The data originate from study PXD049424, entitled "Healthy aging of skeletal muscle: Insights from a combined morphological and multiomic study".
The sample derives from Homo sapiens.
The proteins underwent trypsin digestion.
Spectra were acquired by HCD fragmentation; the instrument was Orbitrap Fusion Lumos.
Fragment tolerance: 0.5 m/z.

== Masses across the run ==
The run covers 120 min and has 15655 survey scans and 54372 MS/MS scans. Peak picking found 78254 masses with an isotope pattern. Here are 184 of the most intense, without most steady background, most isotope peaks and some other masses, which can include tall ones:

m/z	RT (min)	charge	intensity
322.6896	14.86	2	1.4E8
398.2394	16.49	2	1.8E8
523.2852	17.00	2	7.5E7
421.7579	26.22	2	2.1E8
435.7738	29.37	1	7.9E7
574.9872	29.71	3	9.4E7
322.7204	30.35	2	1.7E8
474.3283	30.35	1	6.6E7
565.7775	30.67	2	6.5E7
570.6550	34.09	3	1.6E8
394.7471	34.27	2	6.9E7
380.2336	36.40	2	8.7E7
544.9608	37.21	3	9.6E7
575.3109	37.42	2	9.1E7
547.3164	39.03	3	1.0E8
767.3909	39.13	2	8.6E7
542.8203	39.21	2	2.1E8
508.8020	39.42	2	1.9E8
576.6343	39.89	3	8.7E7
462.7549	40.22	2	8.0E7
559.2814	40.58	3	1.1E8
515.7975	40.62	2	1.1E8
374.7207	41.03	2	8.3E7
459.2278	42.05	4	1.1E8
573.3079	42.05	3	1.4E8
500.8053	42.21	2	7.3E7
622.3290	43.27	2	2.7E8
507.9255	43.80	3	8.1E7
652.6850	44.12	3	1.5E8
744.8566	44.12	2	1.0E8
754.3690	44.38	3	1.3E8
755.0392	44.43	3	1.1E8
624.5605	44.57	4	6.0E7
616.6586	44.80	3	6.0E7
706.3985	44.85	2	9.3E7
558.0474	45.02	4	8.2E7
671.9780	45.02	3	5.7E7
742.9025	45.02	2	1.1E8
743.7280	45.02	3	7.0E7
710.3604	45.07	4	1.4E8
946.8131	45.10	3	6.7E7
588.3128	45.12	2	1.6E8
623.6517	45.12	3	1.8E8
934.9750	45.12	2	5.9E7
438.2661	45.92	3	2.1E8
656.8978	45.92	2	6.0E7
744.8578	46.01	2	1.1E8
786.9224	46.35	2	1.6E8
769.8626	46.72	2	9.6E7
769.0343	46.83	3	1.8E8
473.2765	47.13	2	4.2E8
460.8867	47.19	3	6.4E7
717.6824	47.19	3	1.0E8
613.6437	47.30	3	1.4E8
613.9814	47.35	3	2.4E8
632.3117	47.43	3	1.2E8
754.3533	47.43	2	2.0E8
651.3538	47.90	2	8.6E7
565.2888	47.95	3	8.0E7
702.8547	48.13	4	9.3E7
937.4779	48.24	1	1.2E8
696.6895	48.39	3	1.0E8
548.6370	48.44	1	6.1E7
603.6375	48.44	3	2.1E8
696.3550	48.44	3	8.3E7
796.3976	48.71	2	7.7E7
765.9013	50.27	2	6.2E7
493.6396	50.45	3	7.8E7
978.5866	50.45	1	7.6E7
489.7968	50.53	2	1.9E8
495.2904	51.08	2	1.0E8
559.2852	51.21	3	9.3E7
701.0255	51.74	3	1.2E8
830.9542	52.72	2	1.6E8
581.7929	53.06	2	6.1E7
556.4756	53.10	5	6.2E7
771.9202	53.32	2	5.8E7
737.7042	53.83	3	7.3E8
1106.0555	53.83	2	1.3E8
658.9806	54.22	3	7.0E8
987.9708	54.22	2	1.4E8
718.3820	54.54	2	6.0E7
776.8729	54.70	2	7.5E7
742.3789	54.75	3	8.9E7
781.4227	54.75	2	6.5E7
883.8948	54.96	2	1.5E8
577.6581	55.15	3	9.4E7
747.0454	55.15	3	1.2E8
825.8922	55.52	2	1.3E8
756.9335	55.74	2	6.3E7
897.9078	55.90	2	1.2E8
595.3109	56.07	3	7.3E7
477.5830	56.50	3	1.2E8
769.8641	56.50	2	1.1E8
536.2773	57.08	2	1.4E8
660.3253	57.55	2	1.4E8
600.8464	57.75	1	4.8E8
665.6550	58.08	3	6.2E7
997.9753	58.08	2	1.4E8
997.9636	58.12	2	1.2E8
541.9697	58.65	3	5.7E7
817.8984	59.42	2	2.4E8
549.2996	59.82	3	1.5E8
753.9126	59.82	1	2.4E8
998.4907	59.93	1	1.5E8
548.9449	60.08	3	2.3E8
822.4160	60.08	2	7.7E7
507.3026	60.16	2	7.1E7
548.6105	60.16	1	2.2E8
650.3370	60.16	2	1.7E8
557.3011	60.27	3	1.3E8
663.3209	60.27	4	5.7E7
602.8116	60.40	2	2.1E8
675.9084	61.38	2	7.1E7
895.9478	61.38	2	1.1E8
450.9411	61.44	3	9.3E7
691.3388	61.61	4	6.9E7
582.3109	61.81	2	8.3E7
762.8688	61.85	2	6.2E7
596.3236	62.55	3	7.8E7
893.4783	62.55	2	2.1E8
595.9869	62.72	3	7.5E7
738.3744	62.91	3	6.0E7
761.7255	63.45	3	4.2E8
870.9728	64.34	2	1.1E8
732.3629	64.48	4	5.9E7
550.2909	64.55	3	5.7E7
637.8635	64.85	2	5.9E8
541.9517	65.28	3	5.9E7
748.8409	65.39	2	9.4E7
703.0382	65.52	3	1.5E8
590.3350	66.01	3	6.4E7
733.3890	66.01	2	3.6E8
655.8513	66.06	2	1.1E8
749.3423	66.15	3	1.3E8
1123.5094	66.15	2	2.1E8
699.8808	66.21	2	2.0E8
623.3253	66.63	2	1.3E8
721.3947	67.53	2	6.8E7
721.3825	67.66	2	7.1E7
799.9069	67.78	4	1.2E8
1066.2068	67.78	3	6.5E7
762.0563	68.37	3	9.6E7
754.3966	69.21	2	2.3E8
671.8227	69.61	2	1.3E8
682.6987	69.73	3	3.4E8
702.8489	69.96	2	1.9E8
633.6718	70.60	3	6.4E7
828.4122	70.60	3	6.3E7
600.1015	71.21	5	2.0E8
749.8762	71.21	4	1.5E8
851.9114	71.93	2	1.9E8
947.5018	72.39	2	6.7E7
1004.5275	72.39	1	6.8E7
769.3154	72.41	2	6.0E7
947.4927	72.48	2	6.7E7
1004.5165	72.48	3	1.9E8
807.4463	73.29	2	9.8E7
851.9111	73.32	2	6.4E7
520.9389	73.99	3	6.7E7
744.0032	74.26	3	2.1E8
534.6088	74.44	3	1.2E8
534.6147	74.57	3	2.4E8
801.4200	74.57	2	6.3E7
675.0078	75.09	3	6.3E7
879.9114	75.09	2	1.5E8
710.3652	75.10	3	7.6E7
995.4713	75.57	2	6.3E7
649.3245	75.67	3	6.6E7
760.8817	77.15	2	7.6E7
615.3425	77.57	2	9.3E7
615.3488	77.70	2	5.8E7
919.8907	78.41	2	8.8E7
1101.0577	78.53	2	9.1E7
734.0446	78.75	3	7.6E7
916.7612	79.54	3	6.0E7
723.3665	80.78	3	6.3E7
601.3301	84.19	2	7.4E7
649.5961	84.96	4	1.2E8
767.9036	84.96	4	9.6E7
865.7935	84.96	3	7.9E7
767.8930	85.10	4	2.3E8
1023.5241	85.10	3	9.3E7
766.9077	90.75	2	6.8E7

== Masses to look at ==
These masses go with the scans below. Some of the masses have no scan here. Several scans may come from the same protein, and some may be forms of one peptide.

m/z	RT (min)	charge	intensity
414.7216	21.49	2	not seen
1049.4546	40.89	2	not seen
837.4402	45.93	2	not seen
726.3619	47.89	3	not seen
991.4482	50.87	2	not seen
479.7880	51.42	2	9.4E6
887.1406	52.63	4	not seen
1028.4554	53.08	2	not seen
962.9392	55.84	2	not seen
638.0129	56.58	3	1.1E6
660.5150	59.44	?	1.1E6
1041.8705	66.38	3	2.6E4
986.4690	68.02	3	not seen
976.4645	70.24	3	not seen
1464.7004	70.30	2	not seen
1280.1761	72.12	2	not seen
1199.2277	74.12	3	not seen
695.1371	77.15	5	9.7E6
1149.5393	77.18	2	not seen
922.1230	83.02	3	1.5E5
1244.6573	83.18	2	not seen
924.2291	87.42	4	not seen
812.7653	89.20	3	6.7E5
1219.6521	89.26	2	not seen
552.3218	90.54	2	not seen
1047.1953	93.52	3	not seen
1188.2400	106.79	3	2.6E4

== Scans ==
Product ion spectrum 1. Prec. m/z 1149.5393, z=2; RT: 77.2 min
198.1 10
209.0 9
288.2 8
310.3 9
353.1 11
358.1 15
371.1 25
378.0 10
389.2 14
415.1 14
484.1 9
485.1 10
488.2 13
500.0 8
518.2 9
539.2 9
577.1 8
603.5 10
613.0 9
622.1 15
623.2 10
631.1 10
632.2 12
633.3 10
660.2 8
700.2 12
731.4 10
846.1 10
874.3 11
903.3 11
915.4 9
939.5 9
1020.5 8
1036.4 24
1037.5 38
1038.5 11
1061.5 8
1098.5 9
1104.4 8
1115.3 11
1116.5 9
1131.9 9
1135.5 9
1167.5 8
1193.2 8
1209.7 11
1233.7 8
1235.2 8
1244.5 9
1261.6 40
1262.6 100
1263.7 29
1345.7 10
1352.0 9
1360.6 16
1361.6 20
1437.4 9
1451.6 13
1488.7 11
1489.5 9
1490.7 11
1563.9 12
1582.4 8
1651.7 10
Fragment ions: 1262.6 [b11]; 1261.6 [y11]; 1037.5 [b9]; 1263.7 [b11 13C]; 371.1 [b4-H2O]; 1036.4 [y9]; 1360.6 [y12]; 389.2 [b4]; 1038.5 [b9 13C]; 1244.5 [b11-H2O]; 518.2 [b5-H2O]; 939.5 [y8]; 288.2 [b3]; 1020.5 [b9-NH3]
Interpretation: ESATFLC[+57.0215]EVPQPSTEAAWFK, high
From: Obscurin (OBSCN, Q5VST9)

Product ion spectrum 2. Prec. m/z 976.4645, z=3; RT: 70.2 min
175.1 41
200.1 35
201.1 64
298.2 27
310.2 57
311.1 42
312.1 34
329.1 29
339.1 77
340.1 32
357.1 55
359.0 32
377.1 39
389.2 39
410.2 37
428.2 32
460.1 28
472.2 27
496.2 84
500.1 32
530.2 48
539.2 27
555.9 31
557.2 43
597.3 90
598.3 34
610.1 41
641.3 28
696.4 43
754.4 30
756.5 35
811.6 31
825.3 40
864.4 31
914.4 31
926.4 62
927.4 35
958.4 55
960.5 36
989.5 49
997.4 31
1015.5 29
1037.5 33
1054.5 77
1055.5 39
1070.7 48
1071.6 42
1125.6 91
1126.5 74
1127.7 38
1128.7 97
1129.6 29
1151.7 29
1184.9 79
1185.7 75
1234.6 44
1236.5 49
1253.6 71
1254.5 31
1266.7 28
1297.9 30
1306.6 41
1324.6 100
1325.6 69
Fragment ions: 1324.6 [y11]; 1125.6 [y9]; 597.3 [y4]; 496.2 [y3]; 339.1 [b3-H2O]; 1054.5 [y8]; 1126.5 [y9 13C]; 1253.6 [y10]; 1325.6 [y11 13C]; 201.1 [a2]; 926.4 [y7]; 310.2 [y2]; 357.1 [b3]; 557.2 [b5]; 696.4 [y5]; 825.3 [y6]; 1055.5 [y8 13C]; 410.2 [b4-H2O]; 927.4 [y7 13C]; 598.3 [y4 13C]; 428.2 [b4]; 914.4 [b10]; 1254.5 [y10 13C]; 1015.5 [b11]; 329.1 [a3]; 539.2 [b5-H2O]
Interpretation: EVQAEAGASATLSC[+57.0215]EVAQAQTEVTWYK, very high
From: Obscurin (OBSCN, Q5VST9)

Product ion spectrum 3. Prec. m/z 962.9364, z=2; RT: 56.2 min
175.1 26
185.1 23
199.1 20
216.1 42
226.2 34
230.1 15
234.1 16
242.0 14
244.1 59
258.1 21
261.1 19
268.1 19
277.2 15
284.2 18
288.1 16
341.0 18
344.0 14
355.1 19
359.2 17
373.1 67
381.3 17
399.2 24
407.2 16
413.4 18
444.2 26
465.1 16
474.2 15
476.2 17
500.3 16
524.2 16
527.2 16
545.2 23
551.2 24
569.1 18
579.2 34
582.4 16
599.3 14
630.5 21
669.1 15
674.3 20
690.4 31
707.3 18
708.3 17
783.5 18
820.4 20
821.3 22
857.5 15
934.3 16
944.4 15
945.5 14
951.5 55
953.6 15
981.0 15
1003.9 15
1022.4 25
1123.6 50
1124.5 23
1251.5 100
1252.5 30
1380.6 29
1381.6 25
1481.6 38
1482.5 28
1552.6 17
Fragment ions: 1251.5 [y12]; 373.1 [b3]; 244.1 [b2]; 951.5 [y8]; 1123.6 [y10]; 216.1 [a2]; 1481.6 [y14]; 226.2 [b2-H2O]; 579.2 [y5]; 1252.5 [y12 13C]; 1380.6 [y13]; 1482.5 [y14 13C]; 444.2 [b4]; 1381.6 [y13 13C]; 1022.4 [y9]; 545.2 [b5]; 1124.5 [y10 13C]; 820.4 [y7]; 674.3 [b6]; 355.1 [b3-H2O]; 707.3 [y6]; 1552.6 [y15]; 476.2 [y4]; 234.1 [y2]; 527.2 [b5-H2O]
Interpretation: NEEATEGATAMLQCELSK, very high
From: a variant or close relative of Obscurin (OBSCN, Q5VST9)

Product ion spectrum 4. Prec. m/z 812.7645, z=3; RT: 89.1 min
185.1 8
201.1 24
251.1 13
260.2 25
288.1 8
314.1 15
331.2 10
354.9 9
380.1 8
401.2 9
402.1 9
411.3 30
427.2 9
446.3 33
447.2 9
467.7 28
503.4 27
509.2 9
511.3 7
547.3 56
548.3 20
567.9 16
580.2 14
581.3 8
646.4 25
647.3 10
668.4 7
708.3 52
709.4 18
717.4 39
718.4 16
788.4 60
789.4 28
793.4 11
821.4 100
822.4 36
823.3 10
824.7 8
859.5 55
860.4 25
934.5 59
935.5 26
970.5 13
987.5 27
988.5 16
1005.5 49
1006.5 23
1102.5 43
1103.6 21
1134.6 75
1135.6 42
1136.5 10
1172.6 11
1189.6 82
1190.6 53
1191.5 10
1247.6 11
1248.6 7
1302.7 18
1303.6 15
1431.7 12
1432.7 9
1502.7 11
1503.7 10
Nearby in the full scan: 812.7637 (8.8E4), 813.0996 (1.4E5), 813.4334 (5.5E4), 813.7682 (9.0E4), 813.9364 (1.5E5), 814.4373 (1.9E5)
Fragment ions: 821.4 [b7]; 1189.6 [y11]; 1134.6 [b10]; 788.4 [y7]; 934.5 [b8]; 547.3 [y4]; 859.5 [y8]; 1190.6 [y11 13C]; 708.3 [b6]; 1005.5 [b9]; 1102.5 [y10]; 1135.6 [b10 13C]; 717.4 [y6]; 822.4 [b7 13C]; 446.3 [y3]; 411.3 [b7++]; 467.7 [b8++]; 503.4 [b9++]; 987.5 [y9]; 935.5 [b8 13C]; 646.4 [y5]; 260.2 [y2]; 1006.5 [b9 13C]; 1103.6 [y10 13C]; 548.3 [y4 13C]; 1302.7 [y12]; 709.4 [b6 13C]; 567.9 [b10++]; 718.4 [y6 13C]; 1303.6 [y12 13C]; 580.2 [b5]; 251.1 [b2]; 970.5 [y9-NH3]; 1431.7 [y13]; 1502.7 [y14]; 1247.6 [b11]; 793.4 [a7]; 1172.6 [y11-NH3]; 1503.7 [y14 13C]; 647.3 [y5 13C]; 354.9 [b6++]; 1432.7 [y13 13C]; 509.2 [b4]; 447.2 [y3 13C]; 380.1 [b3]; 824.7 [b15++]; 1248.6 [b11 13C]
Interpretation: LHEEAQLLAELSDQAAAVTWLK, very high
From: Obscurin (OBSCN, Q5VST9)

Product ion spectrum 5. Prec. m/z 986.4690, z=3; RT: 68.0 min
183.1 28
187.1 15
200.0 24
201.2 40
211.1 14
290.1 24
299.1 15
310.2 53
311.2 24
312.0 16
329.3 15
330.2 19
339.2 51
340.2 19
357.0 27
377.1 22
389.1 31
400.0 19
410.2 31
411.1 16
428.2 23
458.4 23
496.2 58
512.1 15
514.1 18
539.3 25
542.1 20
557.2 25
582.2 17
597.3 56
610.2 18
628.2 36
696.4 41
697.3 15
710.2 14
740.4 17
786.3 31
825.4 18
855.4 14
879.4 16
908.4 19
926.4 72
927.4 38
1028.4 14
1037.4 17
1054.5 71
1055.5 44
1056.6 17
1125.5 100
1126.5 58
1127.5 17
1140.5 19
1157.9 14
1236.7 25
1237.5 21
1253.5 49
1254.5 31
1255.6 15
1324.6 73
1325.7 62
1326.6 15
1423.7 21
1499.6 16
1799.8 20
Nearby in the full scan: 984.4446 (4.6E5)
Fragment ions: 1125.5 [y9]; 1324.6 [y11]; 926.4 [y7]; 1054.5 [y8]; 1325.7 [y11 13C]; 1126.5 [y9 13C]; 496.2 [y3]; 597.3 [y4]; 310.2 [y2]; 339.2 [b3-H2O]; 1253.5 [y10]; 1055.5 [y8 13C]; 696.4 [y5]; 201.2 [a2]; 927.4 [y7 13C]; 628.2 [b6]; 410.2 [b4-H2O]; 1254.5 [y10 13C]; 786.3 [b8]; 357.0 [b3]; 539.3 [b5-H2O]; 557.2 [b5]; 428.2 [b4]; 1423.7 [y12]; 1799.8 [y15]; 1140.5 [b12-H2O]; 610.2 [b6-H2O]; 825.4 [y6]; 1037.4 [y8-NH3]; 697.3 [y5 13C]; 299.1 [y4++]; 1028.4 [b11-NH3]; 211.1 [b2-H2O]; 855.4 [b9-H2O]
Interpretation: EVQAEAGTSATLSC[+57.0215]EVAQAQTEVTWYK, very high
From: Obscurin (OBSCN, Q5VST9)

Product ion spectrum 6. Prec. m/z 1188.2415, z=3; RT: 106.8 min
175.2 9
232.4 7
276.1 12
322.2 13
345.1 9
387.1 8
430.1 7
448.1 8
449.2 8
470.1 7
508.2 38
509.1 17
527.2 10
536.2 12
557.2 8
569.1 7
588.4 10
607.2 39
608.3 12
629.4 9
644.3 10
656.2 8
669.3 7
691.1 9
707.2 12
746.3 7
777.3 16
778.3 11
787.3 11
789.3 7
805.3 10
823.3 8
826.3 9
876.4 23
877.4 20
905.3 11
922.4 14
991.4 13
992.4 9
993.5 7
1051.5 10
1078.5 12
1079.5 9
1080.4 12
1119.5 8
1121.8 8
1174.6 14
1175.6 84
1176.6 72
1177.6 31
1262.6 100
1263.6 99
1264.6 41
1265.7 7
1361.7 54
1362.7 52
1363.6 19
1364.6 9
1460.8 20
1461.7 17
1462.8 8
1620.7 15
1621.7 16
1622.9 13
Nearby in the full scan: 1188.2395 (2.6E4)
Fragment ions: 1262.6 [y11]; 1263.6 [y11 13C]; 1175.6 [y10]; 1176.6 [y10 13C]; 1361.7 [y12]; 1362.7 [y12 13C]; 607.2 [y4]; 508.2 [y3]; 876.4 [y7]; 1460.8 [y13]; 1461.7 [y13 13C]; 509.1 [y3 13C]; 777.3 [y6]; 1620.7 [y14 or b31++]; 922.4 [b9]; 991.4 [y8]; 322.2 [y2]; 608.3 [y4 13C]; 536.2 [b5]; 1078.5 [y9]; 588.4 [y10++]; 805.3 [b8-H2O]; 1051.5 [b20++]; 1079.5 [y9 13C]; 992.4 [y8 13C]; 175.2 [y1]; 823.3 [b8]
Interpretation: FMSGLSTVVAEEGGEATFQC[+57.0215]VVSPSDVAVVWFR at M+1, very high
From: Obscurin (OBSCN, Q5VST9)

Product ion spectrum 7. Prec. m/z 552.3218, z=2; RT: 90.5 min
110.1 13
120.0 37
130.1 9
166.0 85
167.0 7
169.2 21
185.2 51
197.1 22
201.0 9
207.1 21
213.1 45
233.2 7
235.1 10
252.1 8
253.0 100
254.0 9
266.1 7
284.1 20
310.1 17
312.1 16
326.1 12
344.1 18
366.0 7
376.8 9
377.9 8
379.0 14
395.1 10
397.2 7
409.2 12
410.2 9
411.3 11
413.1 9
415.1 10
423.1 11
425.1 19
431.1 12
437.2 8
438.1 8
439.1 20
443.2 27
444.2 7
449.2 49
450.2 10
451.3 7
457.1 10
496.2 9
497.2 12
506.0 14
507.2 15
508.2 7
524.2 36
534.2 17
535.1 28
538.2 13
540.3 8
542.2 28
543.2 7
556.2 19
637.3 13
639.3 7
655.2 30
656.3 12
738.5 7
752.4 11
Fragment ions: 253.0 [y2]; 166.0 [y1]; 185.2 [a2]; 449.2 [y4]; 213.1 [b2]; 120.0 [imm F]; 524.2 [b5-H2O]; 655.2 [b6]; 542.2 [b5]; 284.1 [a3]; 312.1 [b3]; 637.3 [b6-H2O]; 656.3 [b6 13C]; 431.1 [y4-H2O]; 752.4 [b7]; 450.2 [y4 13C]; 413.1 [b4]; 543.2 [b5 13C]
Interpretation: LVVTELPVSF, very high
From: Obscurin (OBSCN, Q5VST9)

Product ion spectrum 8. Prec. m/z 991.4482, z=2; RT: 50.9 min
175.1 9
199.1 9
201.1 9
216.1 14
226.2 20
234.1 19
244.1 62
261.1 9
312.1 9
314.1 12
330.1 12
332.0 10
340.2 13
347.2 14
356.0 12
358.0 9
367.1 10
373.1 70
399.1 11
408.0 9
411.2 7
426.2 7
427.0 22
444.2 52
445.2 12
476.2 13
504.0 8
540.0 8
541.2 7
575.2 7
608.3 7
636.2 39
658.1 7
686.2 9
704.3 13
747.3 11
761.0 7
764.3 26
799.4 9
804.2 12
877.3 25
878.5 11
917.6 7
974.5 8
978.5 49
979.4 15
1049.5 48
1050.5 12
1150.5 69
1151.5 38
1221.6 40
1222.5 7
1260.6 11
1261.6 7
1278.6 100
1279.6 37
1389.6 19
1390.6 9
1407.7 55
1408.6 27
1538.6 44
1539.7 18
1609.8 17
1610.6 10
Fragment ions: 1278.6 [y12]; 373.1 [b3]; 1150.5 [y10]; 244.1 [b2]; 1407.7 [y13]; 444.2 [b4]; 978.5 [y8]; 1049.5 [y9]; 1538.6 [y14]; 1221.6 [y11]; 636.2 [y5]; 1151.5 [y10 13C]; 1279.6 [y12 13C]; 1408.6 [y13 13C]; 764.3 [y6]; 877.3 [y7]; 427.0 [b4-NH3]; 226.2 [b2-H2O]; 1389.6 [y13-H2O]; 234.1 [y2]; 1539.7 [y14 13C]; 1609.8 [y15]; 979.4 [y8 13C]; 347.2 [y3]; 216.1 [a2 or y2-H2O]; 704.3 [b6]; 476.2 [y4]; 330.1 [y3-NH3]; 1050.5 [y9 13C]; 356.0 [b3-NH3]; 445.2 [b4 13C]; 804.2 [a8]; 747.3 [y6-NH3]; 1260.6 [y12-H2O]; 1610.6 [y15 13C]; 1390.6 [y13-H2O 13C]; 686.2 [b6-H2O]; 761.0 [y14-H2O++]; 426.2 [b4-H2O]; 575.2 [b5]; 1222.5 [y11 13C]
Interpretation: NEEAMEGATATLQC[+57.0215]ELSK, very high
From: a variant or close relative of Obscurin (OBSCN, Q5VST9)

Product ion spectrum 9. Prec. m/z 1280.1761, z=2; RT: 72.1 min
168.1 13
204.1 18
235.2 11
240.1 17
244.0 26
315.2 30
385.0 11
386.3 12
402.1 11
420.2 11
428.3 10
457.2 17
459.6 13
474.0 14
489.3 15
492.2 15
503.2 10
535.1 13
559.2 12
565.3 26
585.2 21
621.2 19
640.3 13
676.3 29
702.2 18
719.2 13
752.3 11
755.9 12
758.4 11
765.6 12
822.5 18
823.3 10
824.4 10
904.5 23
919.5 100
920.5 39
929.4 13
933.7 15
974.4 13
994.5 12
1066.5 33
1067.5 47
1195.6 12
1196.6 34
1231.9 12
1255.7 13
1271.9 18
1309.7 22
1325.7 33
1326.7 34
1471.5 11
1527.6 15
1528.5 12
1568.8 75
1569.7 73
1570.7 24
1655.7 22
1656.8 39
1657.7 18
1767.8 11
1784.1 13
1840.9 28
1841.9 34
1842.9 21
Fragment ions: 919.5 [y9]; 1568.8 [y14]; 1569.7 [y14 13C]; 920.5 [y9 13C]; 1841.9 [y17 13C]; 1066.5 [y10]; 315.2 [y3]; 1840.9 [y17]; 244.0 [y2]; 565.3 [y5]; 904.5 [b9]; 1655.7 [y15]; 702.2 [b7-NH3]; 822.5 [y8]; 457.2 [a5]; 240.1 [b3-H2O]; 719.2 [b7]; 974.4 [b10-NH3]; 1195.6 [y11]; 994.5 [y18++]; 758.4 [b8-H2O]; 428.3 [y4]; 823.3 [y8 13C]
Interpretation: VSALNSFGQSPYLEFPGTVHLAPK, high
From: Obscurin (OBSCN, Q5VST9)

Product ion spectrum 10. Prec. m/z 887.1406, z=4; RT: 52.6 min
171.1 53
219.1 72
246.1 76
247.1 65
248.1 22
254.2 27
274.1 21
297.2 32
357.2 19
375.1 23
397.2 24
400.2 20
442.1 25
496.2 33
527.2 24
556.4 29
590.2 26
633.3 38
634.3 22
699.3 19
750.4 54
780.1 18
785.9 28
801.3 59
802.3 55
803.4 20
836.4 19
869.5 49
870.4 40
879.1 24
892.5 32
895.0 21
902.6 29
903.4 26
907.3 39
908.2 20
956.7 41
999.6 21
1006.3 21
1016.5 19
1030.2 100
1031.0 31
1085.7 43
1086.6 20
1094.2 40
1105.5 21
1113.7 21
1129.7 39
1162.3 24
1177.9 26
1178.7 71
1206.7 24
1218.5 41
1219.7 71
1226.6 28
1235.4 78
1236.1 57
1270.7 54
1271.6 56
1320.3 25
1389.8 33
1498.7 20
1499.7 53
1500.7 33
Fragment ions: 1030.2 [y16++]; 1235.4 [y21++]; 219.1 [a2]; 1270.7 [y22++]; 869.5 [y6]; 956.7 [y15++]; 1094.2 [y17++]; 907.3 [b9]; 1129.7 [y18++]; 633.3 [y4]; 496.2 [y3]; 785.9 [y19+++]; 1177.9 [y19++]; 1320.3 [y23++]; 1206.7 [y20++]; 375.1 [b4]; 1006.3 [b10]; 1105.5 [y8]; 908.2 [b9 13C]; 836.4 [b8]; 357.2 [b4-H2O]
Interpretation: DMAGSC[+57.0215]VDAVAGGPAQFEC[+57.0215]ETSEAHVHVHWYK, very high
From: Obscurin (OBSCN, Q5VST9)

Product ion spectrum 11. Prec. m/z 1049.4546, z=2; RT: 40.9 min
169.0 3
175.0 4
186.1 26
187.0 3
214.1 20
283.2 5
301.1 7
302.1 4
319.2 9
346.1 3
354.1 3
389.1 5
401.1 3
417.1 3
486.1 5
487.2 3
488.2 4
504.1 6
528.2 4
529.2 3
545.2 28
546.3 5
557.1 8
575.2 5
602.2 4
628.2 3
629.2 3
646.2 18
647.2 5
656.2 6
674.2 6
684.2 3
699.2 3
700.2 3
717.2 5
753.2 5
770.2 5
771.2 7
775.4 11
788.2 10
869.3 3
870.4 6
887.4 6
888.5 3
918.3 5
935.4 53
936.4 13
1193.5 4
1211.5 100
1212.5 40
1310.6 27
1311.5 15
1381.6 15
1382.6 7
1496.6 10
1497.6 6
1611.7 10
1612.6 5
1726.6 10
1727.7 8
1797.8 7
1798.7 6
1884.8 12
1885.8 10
Fragment ions: 1211.5 [y10]; 935.4 [y8]; 1212.5 [y10 13C]; 545.2 [y5]; 1310.6 [y11]; 186.1 [a2]; 214.1 [b2]; 646.2 [y6]; 1381.6 [y12]; 1311.5 [y11 13C]; 936.4 [y8 13C]; 1884.8 [y17]; 775.4 [y7]; 1611.7 [y14]; 1885.8 [y17 13C]; 1496.6 [y13]; 1726.6 [y15]; 788.2 [b8]; 319.2 [y3]; 1727.7 [y15 13C]; 1797.8 [y16]; 1382.6 [y12 13C]; 771.2 [b8-NH3]; 1798.7 [y16 13C]; 870.4 [b9-NH3]; 887.4 [b9]; 1497.6 [y13 13C]; 717.2 [b7]; 1612.6 [y14 13C]; 770.2 [b8-H2O]; 283.2 [b3-H2O]; 546.3 [y5 13C]; 647.2 [y6 13C]; 918.3 [y8-NH3]; 602.2 [b6]; 528.2 [y5-NH3]; 175.0 [y1]; 1193.5 [y10-H2O]; 487.2 [b5]; 354.1 [b4-H2O]; 869.3 [b9-H2O]; 699.2 [b7-H2O]; 628.2 [y6-H2O]; 888.5 [b9 13C]
Interpretation: NVSADDDAVYIC[+57.0215]ETPEGSR, very high
From: Obscurin (OBSCN, Q5VST9)

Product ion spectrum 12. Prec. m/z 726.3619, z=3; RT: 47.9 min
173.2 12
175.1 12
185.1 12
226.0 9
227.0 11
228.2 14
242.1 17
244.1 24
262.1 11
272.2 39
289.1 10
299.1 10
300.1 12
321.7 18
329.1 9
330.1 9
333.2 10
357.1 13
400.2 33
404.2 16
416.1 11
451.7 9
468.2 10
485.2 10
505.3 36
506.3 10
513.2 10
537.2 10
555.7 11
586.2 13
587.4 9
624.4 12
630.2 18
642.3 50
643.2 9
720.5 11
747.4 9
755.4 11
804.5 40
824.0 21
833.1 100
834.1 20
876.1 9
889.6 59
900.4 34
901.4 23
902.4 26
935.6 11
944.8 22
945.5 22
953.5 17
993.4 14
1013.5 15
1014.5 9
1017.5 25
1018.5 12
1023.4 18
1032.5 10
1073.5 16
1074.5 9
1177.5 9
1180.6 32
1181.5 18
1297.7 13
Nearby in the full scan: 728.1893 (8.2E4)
Fragment ions: 833.1 [y15++]; 889.6 [y16++]; 642.3 [y6]; 804.5 [y14++]; 272.2 [b3]; 505.3 [y5]; 400.2 [b4]; 1180.6 [y10]; 902.4 [y8]; 1017.5 [y9]; 244.1 [a3]; 824.0 [y15-H2O++]; 1181.5 [y10 13C]; 321.7 [y6++]; 953.5 [y17++]; 404.2 [y4]; 1018.5 [y9 13C]; 175.1 [y1]; 173.2 [b2]; 624.4 [y6-H2O]; 720.5 [p-H2O+++]; 755.4 [y7]; 333.2 [y3]; 506.3 [y5 13C]; 485.2 [a5]; 513.2 [b5]; 643.2 [y6 13C]; 451.7 [y8++]
Interpretation: DGVQLGPSDKYDFLHTAGTR, very high
From: Obscurin (OBSCN, Q5VST9)

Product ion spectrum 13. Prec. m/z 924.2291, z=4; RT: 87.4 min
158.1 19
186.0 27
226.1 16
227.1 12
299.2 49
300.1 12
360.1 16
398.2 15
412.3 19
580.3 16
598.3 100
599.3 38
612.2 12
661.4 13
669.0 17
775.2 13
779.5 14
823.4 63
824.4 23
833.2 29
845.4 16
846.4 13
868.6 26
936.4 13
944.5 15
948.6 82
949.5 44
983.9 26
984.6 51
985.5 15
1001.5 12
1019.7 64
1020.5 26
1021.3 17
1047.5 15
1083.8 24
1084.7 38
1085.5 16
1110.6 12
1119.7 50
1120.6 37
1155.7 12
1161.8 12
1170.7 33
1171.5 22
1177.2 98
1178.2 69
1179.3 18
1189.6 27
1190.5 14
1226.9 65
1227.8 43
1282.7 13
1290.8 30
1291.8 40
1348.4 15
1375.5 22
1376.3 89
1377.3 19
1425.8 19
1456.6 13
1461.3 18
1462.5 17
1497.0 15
Fragment ions: 1177.2 [y21++]; 948.6 [y16++]; 1226.9 [y22++]; 1019.7 [y18++]; 1119.7 [y20++]; 299.2 [b3]; 1170.7 [b24-H2O++ or y33+++]; 1290.8 [y23++]; 833.2 [y14++]; 186.0 [b2]; 983.9 [y17++]; 868.6 [y15++]; 1375.5 [y25++]; 158.1 [a2 or y1-NH3]; 669.0 [y11++]; 845.4 [b9]; 944.5 [b10]; 1456.6 [b15]; 1110.6 [y20-H2O++]; 1001.5 [b11]
Interpretation: NAIGEAFAAVGLQVDAEAAC[+57.0215]AEQAPHFLLRPTSIR, high
From: Obscurin (OBSCN, Q5VST9)

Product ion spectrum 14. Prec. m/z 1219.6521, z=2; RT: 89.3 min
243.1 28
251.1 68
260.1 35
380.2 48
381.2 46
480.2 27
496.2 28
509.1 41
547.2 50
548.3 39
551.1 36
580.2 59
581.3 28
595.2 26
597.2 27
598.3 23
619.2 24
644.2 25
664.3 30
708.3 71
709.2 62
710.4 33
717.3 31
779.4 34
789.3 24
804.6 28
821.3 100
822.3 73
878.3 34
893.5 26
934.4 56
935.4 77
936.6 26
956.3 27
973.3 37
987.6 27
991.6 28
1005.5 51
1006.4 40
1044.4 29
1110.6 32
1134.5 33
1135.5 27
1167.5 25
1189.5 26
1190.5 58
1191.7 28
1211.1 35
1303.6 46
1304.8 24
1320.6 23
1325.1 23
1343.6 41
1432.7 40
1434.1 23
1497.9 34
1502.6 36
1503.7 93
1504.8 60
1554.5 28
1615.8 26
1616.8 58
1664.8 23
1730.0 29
Fragment ions: 821.3 [b7]; 708.3 [b6]; 251.1 [b2]; 580.2 [b5]; 934.4 [b8]; 1005.5 [b9]; 547.2 [y4]; 380.2 [b3]; 509.1 [b4]; 1006.4 [b9 13C]; 1502.6 [y14]; 260.1 [y2]; 1134.5 [b10]; 717.3 [y6]; 581.3 [b5 13C]; 243.1 [y2-NH3]; 1135.5 [b10 13C]; 987.6 [y9]; 1615.8 [y15]; 595.2 [y11++]; 1189.5 [y11]; 789.3 [b14++]
Interpretation: LHEEAQLLAELSDQAAAVTWLK at M+2, high or LHEEAQLLAELSDQ[+0.9840]AAAVTWLK at M+1, very low
The extra dalton could be deamidation or an isotope peak.
From: Obscurin (OBSCN, Q5VST9)

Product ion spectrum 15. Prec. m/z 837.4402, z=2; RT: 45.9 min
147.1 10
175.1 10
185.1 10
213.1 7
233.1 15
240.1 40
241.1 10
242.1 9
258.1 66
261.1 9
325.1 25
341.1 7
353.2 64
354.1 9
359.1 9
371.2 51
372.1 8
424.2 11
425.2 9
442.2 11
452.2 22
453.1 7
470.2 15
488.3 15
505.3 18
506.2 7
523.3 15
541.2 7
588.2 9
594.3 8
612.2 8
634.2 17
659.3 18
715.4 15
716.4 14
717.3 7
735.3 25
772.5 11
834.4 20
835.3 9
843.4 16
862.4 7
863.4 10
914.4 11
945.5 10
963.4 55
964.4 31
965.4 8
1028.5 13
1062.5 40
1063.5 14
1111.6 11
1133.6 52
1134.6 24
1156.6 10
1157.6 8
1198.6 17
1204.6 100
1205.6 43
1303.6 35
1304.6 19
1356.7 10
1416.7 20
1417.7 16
Fragment ions: 1204.6 [y11]; 258.1 [b2]; 353.2 [b3-H2O]; 963.4 [y8]; 1133.6 [y10]; 371.2 [b3]; 1205.6 [y11 13C]; 240.1 [b2-H2O]; 1062.5 [y9]; 1303.6 [y12]; 964.4 [y8 13C]; 735.3 [y6]; 1134.6 [y10 13C]; 452.2 [b4-H2O]; 834.4 [y7]; 1416.7 [y13]; 1304.6 [y12 13C]; 505.3 [y4]; 634.2 [y5]; 1417.7 [y13 13C]; 470.2 [b4]; 488.3 [y4-NH3]; 523.3 [b5-H2O]; 1063.5 [y9 13C]; 442.2 [a4]; 147.1 [y1]; 945.5 [y8-H2O]; 359.1 [y3-H2O]; 835.3 [y7 13C]; 372.1 [b3 13C]; 612.2 [b6]; 594.3 [b6-H2O]; 506.2 [y4 13C]; 541.2 [b5]
Interpretation: EQLVAAVEVTEQETK, high
From: a variant or close relative of Obscurin (OBSCN, Q5VST9)

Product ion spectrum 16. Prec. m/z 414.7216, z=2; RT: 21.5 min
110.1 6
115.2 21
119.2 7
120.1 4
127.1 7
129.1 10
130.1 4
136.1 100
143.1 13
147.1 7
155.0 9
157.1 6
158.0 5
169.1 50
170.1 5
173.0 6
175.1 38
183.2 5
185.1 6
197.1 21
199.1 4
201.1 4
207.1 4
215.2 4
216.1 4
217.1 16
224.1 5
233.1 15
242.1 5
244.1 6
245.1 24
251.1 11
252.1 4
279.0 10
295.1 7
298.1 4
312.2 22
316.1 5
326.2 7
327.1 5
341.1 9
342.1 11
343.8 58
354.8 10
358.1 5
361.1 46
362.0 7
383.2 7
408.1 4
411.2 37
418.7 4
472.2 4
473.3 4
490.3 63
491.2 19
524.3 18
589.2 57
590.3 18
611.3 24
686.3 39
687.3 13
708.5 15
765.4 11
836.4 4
Fragment ions: 490.3 [y3]; 343.8 [y5++]; 589.2 [y4]; 361.1 [y2]; 686.3 [y5]; 175.1 [y1]; 115.2 [a2]; 491.2 [y3 13C]; 590.3 [y4 13C]; 143.1 [b2]; 687.3 [y5 13C]; 295.1 [y4++]; 362.0 [y2 13C]; 157.1 [y1-H2O]; 472.2 [y3-H2O]
Interpretation: AAPVEWR, very high
From: Obscurin (OBSCN, Q5VST9)

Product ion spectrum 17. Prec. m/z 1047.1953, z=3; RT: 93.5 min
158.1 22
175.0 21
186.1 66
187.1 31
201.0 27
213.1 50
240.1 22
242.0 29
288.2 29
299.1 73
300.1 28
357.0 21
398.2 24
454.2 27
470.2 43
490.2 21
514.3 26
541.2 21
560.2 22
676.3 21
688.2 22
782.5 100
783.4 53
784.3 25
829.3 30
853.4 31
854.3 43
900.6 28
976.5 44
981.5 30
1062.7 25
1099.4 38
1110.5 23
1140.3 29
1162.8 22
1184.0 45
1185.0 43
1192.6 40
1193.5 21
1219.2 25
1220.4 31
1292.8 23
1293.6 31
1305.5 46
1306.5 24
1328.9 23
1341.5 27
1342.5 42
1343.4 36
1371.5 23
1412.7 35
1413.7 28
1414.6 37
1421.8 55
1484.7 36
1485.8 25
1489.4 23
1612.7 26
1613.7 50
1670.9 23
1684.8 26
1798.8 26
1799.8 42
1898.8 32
Fragment ions: 782.5 [y6]; 299.1 [b3]; 186.1 [b2]; 783.4 [y6 13C]; 1184.0 [y22++]; 1412.7 [y12]; 853.4 [y7]; 981.5 [y8]; 829.3 [b17++]; 288.2 [y2]; 1413.7 [y12 13C]; 201.0 [y3++]; 1341.5 [y11]; 1612.7 [y14]; 1798.8 [y16 or b19]; 1219.2 [y23++ or b25-H2O++]; 1292.8 [y24++]; 1110.5 [y9]; 158.1 [a2 or y1-NH3]; 676.3 [y18+++]; 175.0 [y1]
Interpretation: NAIGEAFAAVGLQVDAEAAC[+57.0215]AEQAPHFLLR, very high
From: Obscurin (OBSCN, Q5VST9)

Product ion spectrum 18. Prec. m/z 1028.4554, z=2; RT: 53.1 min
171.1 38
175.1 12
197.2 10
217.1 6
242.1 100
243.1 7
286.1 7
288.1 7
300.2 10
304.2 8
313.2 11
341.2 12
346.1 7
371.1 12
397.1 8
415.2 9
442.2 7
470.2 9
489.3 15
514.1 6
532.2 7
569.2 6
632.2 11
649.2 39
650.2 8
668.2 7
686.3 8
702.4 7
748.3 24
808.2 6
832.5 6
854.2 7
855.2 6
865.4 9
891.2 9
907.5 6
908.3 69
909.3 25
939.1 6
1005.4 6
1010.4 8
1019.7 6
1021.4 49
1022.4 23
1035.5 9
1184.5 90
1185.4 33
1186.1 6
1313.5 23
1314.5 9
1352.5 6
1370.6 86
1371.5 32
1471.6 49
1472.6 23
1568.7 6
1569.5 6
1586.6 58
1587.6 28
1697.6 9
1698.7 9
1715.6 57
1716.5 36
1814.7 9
Fragment ions: 242.1 [b3]; 1184.5 [y9]; 1370.6 [y11]; 908.3 [y7]; 1586.6 [y13]; 1715.6 [y14]; 1471.6 [y12]; 1021.4 [y8]; 649.2 [y5]; 171.1 [b2]; 1716.5 [y14 13C]; 1185.4 [y9 13C]; 1371.5 [y11 13C]; 1587.6 [y13 13C]; 909.3 [y7 13C]; 748.3 [y6]; 1022.4 [y8 13C]; 1313.5 [y10]; 1472.6 [y12 13C]; 489.3 [y4]; 175.1 [y1]; 341.2 [b4]; 313.2 [a4]; 632.2 [y5-NH3]; 1698.7 [y14-H2O 13C]; 1035.5 [b10]; 1314.5 [y10 13C]; 415.2 [y3-NH3]; 891.2 [y7-NH3]; 1697.6 [y14-H2O]; 1814.7 [y15]; 470.2 [b5]; 686.3 [b7]; 650.2 [y5 13C]; 304.2 [y2]; 854.2 [b9-H2O]; 668.2 [b7-H2O]; 286.1 [y2-H2O]; 442.2 [a5]; 1568.7 [y13-H2O]; 1352.5 [y11-H2O]
Interpretation: GLAVEDTGEYLC[+57.0215]VC[+57.0215]GQER, very high
From: a variant or close relative of Obscurin (OBSCN, Q5VST9)

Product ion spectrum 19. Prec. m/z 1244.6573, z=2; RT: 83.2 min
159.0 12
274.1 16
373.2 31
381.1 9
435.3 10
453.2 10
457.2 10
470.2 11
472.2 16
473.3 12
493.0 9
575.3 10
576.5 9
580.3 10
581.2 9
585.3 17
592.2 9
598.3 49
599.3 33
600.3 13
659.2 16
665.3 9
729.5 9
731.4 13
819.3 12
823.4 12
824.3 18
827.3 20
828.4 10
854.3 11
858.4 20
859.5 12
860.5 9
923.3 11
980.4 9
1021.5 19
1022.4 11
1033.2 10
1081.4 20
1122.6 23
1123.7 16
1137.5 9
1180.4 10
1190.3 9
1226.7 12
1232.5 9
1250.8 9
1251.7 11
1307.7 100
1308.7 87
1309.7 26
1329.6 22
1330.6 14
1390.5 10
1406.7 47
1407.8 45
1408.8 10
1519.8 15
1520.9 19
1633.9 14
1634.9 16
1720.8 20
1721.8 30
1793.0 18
Fragment ions: 1307.7 [y12]; 1308.7 [y12 13C]; 1406.7 [y13]; 1407.8 [y13 13C]; 373.2 [y3]; 1122.6 [y10]; 858.4 [y8]; 1081.4 [b10]; 1720.8 [y16]; 1021.5 [y9]; 585.3 [y5]; 274.1 [y2]; 1634.9 [y15 13C]; 472.2 [y4]; 1123.7 [y10 13C]; 1519.8 [y14]; 1633.9 [y15]; 859.5 [y8 13C]; 1022.4 [y9 13C]; 854.3 [b8]; 435.3 [b4]; 1180.4 [b11]; 1250.8 [y11]
Interpretation: GLYTC[+57.0215]TASNLVGQTYSSVLVVVR at M+1, high or GLYTC[+57.0215]TASNLVGQ[+0.9840]TYSSVLVVVR, very low
The extra dalton could be deamidation or an isotope peak.
From: Obscurin (OBSCN, Q5VST9)

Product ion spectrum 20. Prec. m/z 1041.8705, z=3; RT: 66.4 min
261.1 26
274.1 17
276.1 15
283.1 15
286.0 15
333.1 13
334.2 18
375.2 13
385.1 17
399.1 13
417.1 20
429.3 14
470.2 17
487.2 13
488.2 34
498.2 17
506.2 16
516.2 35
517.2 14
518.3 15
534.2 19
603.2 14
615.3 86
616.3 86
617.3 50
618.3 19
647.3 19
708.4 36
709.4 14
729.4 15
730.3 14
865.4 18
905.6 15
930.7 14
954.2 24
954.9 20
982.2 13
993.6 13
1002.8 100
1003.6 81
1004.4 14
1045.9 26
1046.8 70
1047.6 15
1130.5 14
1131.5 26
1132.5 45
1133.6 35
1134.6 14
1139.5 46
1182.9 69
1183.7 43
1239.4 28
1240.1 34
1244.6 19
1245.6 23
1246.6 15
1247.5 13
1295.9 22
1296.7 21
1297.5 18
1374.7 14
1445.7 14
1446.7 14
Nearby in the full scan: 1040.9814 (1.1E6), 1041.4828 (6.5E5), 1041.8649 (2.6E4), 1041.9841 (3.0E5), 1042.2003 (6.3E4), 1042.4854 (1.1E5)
Fragment ions: 1002.8 [y18++]; 1182.9 [y21++]; 1139.5 [y20++]; 708.4 [y6]; 516.2 [b5-H2O]; 488.2 [y4]; 1239.4 [y22++]; 1045.9 [y19++]; 261.1 [b2]; 954.2 [y17++]; 1295.9 [y23++]; 417.1 [b4-H2O]; 534.2 [b5]; 647.3 [b6]; 470.2 [y4-H2O]; 506.2 [a5]; 905.6 [y16++]; 276.1 [y2]; 709.4 [y6 13C]; 517.2 [b5-H2O 13C]; 993.6 [y18-H2O++ or b27+++]; 375.2 [y3]
Interpretation: MESSVILSWSPPPHGERPVTIDGYLVEK, very high
From: Obscurin (OBSCN, Q5VST9)

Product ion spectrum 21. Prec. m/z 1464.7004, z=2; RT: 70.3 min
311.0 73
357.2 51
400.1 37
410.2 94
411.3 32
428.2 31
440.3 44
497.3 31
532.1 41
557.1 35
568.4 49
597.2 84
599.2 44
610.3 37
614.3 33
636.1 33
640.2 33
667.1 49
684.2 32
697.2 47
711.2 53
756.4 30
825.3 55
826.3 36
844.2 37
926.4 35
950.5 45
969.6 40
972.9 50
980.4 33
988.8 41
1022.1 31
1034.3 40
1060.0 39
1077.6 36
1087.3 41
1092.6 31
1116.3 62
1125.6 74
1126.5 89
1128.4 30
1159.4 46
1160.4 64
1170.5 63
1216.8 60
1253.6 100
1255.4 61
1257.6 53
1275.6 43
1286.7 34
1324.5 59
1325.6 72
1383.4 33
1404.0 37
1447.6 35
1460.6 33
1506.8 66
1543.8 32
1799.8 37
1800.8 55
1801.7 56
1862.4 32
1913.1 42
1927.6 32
Fragment ions: 1253.6 [y10]; 597.2 [y4]; 1125.6 [y9]; 1324.5 [y11]; 825.3 [y6]; 357.2 [b3]; 1799.8 [y15]; 826.3 [y6 13C]; 557.1 [b5]; 926.4 [y7]; 428.2 [b4]; 1128.4 [b12]; 756.4 [b8]
Interpretation: EVQAEAGASATLSC[+57.0215]EVAQAQTEVTWYK at M+1, high
From: Obscurin (OBSCN, Q5VST9)

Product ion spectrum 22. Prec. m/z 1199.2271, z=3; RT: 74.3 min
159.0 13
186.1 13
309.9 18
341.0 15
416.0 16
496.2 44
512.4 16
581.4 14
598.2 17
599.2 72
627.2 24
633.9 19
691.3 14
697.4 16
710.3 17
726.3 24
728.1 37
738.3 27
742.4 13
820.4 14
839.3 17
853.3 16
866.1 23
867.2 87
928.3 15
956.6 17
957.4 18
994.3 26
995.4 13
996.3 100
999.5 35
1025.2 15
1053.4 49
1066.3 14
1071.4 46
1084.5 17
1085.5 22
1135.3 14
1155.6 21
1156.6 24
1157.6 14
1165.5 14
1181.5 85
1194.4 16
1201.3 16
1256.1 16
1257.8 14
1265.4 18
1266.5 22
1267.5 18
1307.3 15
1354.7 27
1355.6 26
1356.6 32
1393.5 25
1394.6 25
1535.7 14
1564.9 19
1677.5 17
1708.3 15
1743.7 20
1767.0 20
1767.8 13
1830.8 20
Fragment ions: 1071.4 [b21++]; 496.2 [y3]; 1356.6 [y25-NH3++ or y25-H2O++]; 1354.7 [y11]; 994.3 [b9]; 1355.6 [y11 13C]; 1393.5 [b14]; 1394.6 [b14 13C]; 627.2 [y4]; 1156.6 [b23++ or y21-H2O++]; 726.3 [y5]; 1266.5 [y10-NH3]; 1155.6 [y9]; 309.9 [y2]; 1267.5 [y10-NH3 13C]; 1265.4 [b12 or y23++]; 956.6 [y7]; 598.2 [b11++]; 1084.5 [y8]; 1201.3 [y22++]; 1256.1 [b25++]; 1194.4 [b11]; 697.4 [b14++]; 1165.5 [y21++]; 995.4 [b9 13C]; 159.0 [imm W]
Interpretation: DQVAHSEVQAEAGASATLSC[+57.0215]EVAQAQTEVMWYK at M+1, high
From: Obscurin (OBSCN, Q5VST9)

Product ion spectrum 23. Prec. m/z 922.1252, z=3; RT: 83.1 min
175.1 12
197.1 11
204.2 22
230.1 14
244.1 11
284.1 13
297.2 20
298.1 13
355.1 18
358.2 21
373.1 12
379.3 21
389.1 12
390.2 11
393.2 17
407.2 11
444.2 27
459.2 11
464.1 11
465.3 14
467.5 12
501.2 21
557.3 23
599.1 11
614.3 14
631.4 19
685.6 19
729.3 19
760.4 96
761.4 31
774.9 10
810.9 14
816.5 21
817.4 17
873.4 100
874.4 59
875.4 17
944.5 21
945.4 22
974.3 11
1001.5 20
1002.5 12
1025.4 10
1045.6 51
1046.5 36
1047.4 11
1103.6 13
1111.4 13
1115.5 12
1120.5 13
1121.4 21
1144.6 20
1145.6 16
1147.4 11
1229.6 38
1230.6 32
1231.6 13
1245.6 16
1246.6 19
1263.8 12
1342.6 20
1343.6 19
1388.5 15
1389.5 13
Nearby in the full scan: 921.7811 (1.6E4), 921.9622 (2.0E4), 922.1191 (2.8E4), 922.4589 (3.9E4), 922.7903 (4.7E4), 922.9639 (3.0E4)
Fragment ions: 873.4 [y8]; 760.4 [y7]; 874.4 [y8 13C]; 1045.6 [y10]; 1046.5 [y10 13C]; 761.4 [y7 13C]; 204.2 [y2]; 945.4 [b8]; 944.5 [y9]; 1144.6 [y11]; 393.2 [b3-H2O]; 1245.6 [y12]; 1145.6 [y11 13C]; 810.9 [b15++]; 1147.4 [b10]; 464.1 [y4]
Interpretation: YSC[+57.0215]SFGDQTTSATLTVTALPAQFIGK, very high
From: Obscurin (OBSCN, Q5VST9)

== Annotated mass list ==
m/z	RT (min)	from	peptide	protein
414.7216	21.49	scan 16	AAPVEWR	OBSCN
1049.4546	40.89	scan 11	NVSADDDAVYIC[+57.0215]ETPEGSR	OBSCN
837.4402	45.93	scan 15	EQLVAAVEVTEQETK	a variant or close relative of OBSCN
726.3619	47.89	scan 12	DGVQLGPSDKYDFLHTAGTR	OBSCN
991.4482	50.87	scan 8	NEEAMEGATATLQC[+57.0215]ELSK	a variant or close relative of OBSCN
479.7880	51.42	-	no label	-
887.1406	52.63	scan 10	DMAGSC[+57.0215]VDAVAGGPAQFEC[+57.0215]ETSEAHVHVHWYK	OBSCN
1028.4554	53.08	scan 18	GLAVEDTGEYLC[+57.0215]VC[+57.0215]GQER	a variant or close relative of OBSCN
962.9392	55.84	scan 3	NEEATEGATAMLQCELSK	a variant or close relative of OBSCN
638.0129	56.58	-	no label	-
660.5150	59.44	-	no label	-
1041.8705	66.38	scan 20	MESSVILSWSPPPHGERPVTIDGYLVEK	OBSCN
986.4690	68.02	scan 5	EVQAEAGTSATLSC[+57.0215]EVAQAQTEVTWYK	OBSCN
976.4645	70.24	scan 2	EVQAEAGASATLSC[+57.0215]EVAQAQTEVTWYK	OBSCN
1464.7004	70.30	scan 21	EVQAEAGASATLSC[+57.0215]EVAQAQTEVTWYK at M+1	OBSCN
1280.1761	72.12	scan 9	VSALNSFGQSPYLEFPGTVHLAPK	OBSCN
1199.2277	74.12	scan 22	DQVAHSEVQAEAGASATLSC[+57.0215]EVAQAQTEVMWYK at M+1	OBSCN
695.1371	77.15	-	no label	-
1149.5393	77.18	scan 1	ESATFLC[+57.0215]EVPQPSTEAAWFK	OBSCN
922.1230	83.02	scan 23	YSC[+57.0215]SFGDQTTSATLTVTALPAQFIGK	OBSCN
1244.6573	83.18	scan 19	GLYTC[+57.0215]TASNLVGQTYSSVLVVVR at M+1	OBSCN
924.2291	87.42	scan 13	NAIGEAFAAVGLQVDAEAAC[+57.0215]AEQAPHFLLRPTSIR	OBSCN
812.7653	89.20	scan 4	LHEEAQLLAELSDQAAAVTWLK	OBSCN
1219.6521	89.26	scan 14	LHEEAQLLAELSDQAAAVTWLK at M+2	OBSCN
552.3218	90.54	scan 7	LVVTELPVSF	OBSCN
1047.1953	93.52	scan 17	NAIGEAFAAVGLQVDAEAAC[+57.0215]AEQAPHFLLR	OBSCN
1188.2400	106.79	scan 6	FMSGLSTVVAEEGGEATFQC[+57.0215]VVSPSDVAVVWFR at M+1	OBSCN

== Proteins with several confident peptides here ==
- Scans 1, 2, 3, 4, 5, 6, 7, 8, 9, 10, 11, 12, 13, 14, 15, 16, 17, 18, 19, 20, 21, 22 and 23: 21 peptides of Obscurin (OBSCN, Q5VST9) or of its close relatives.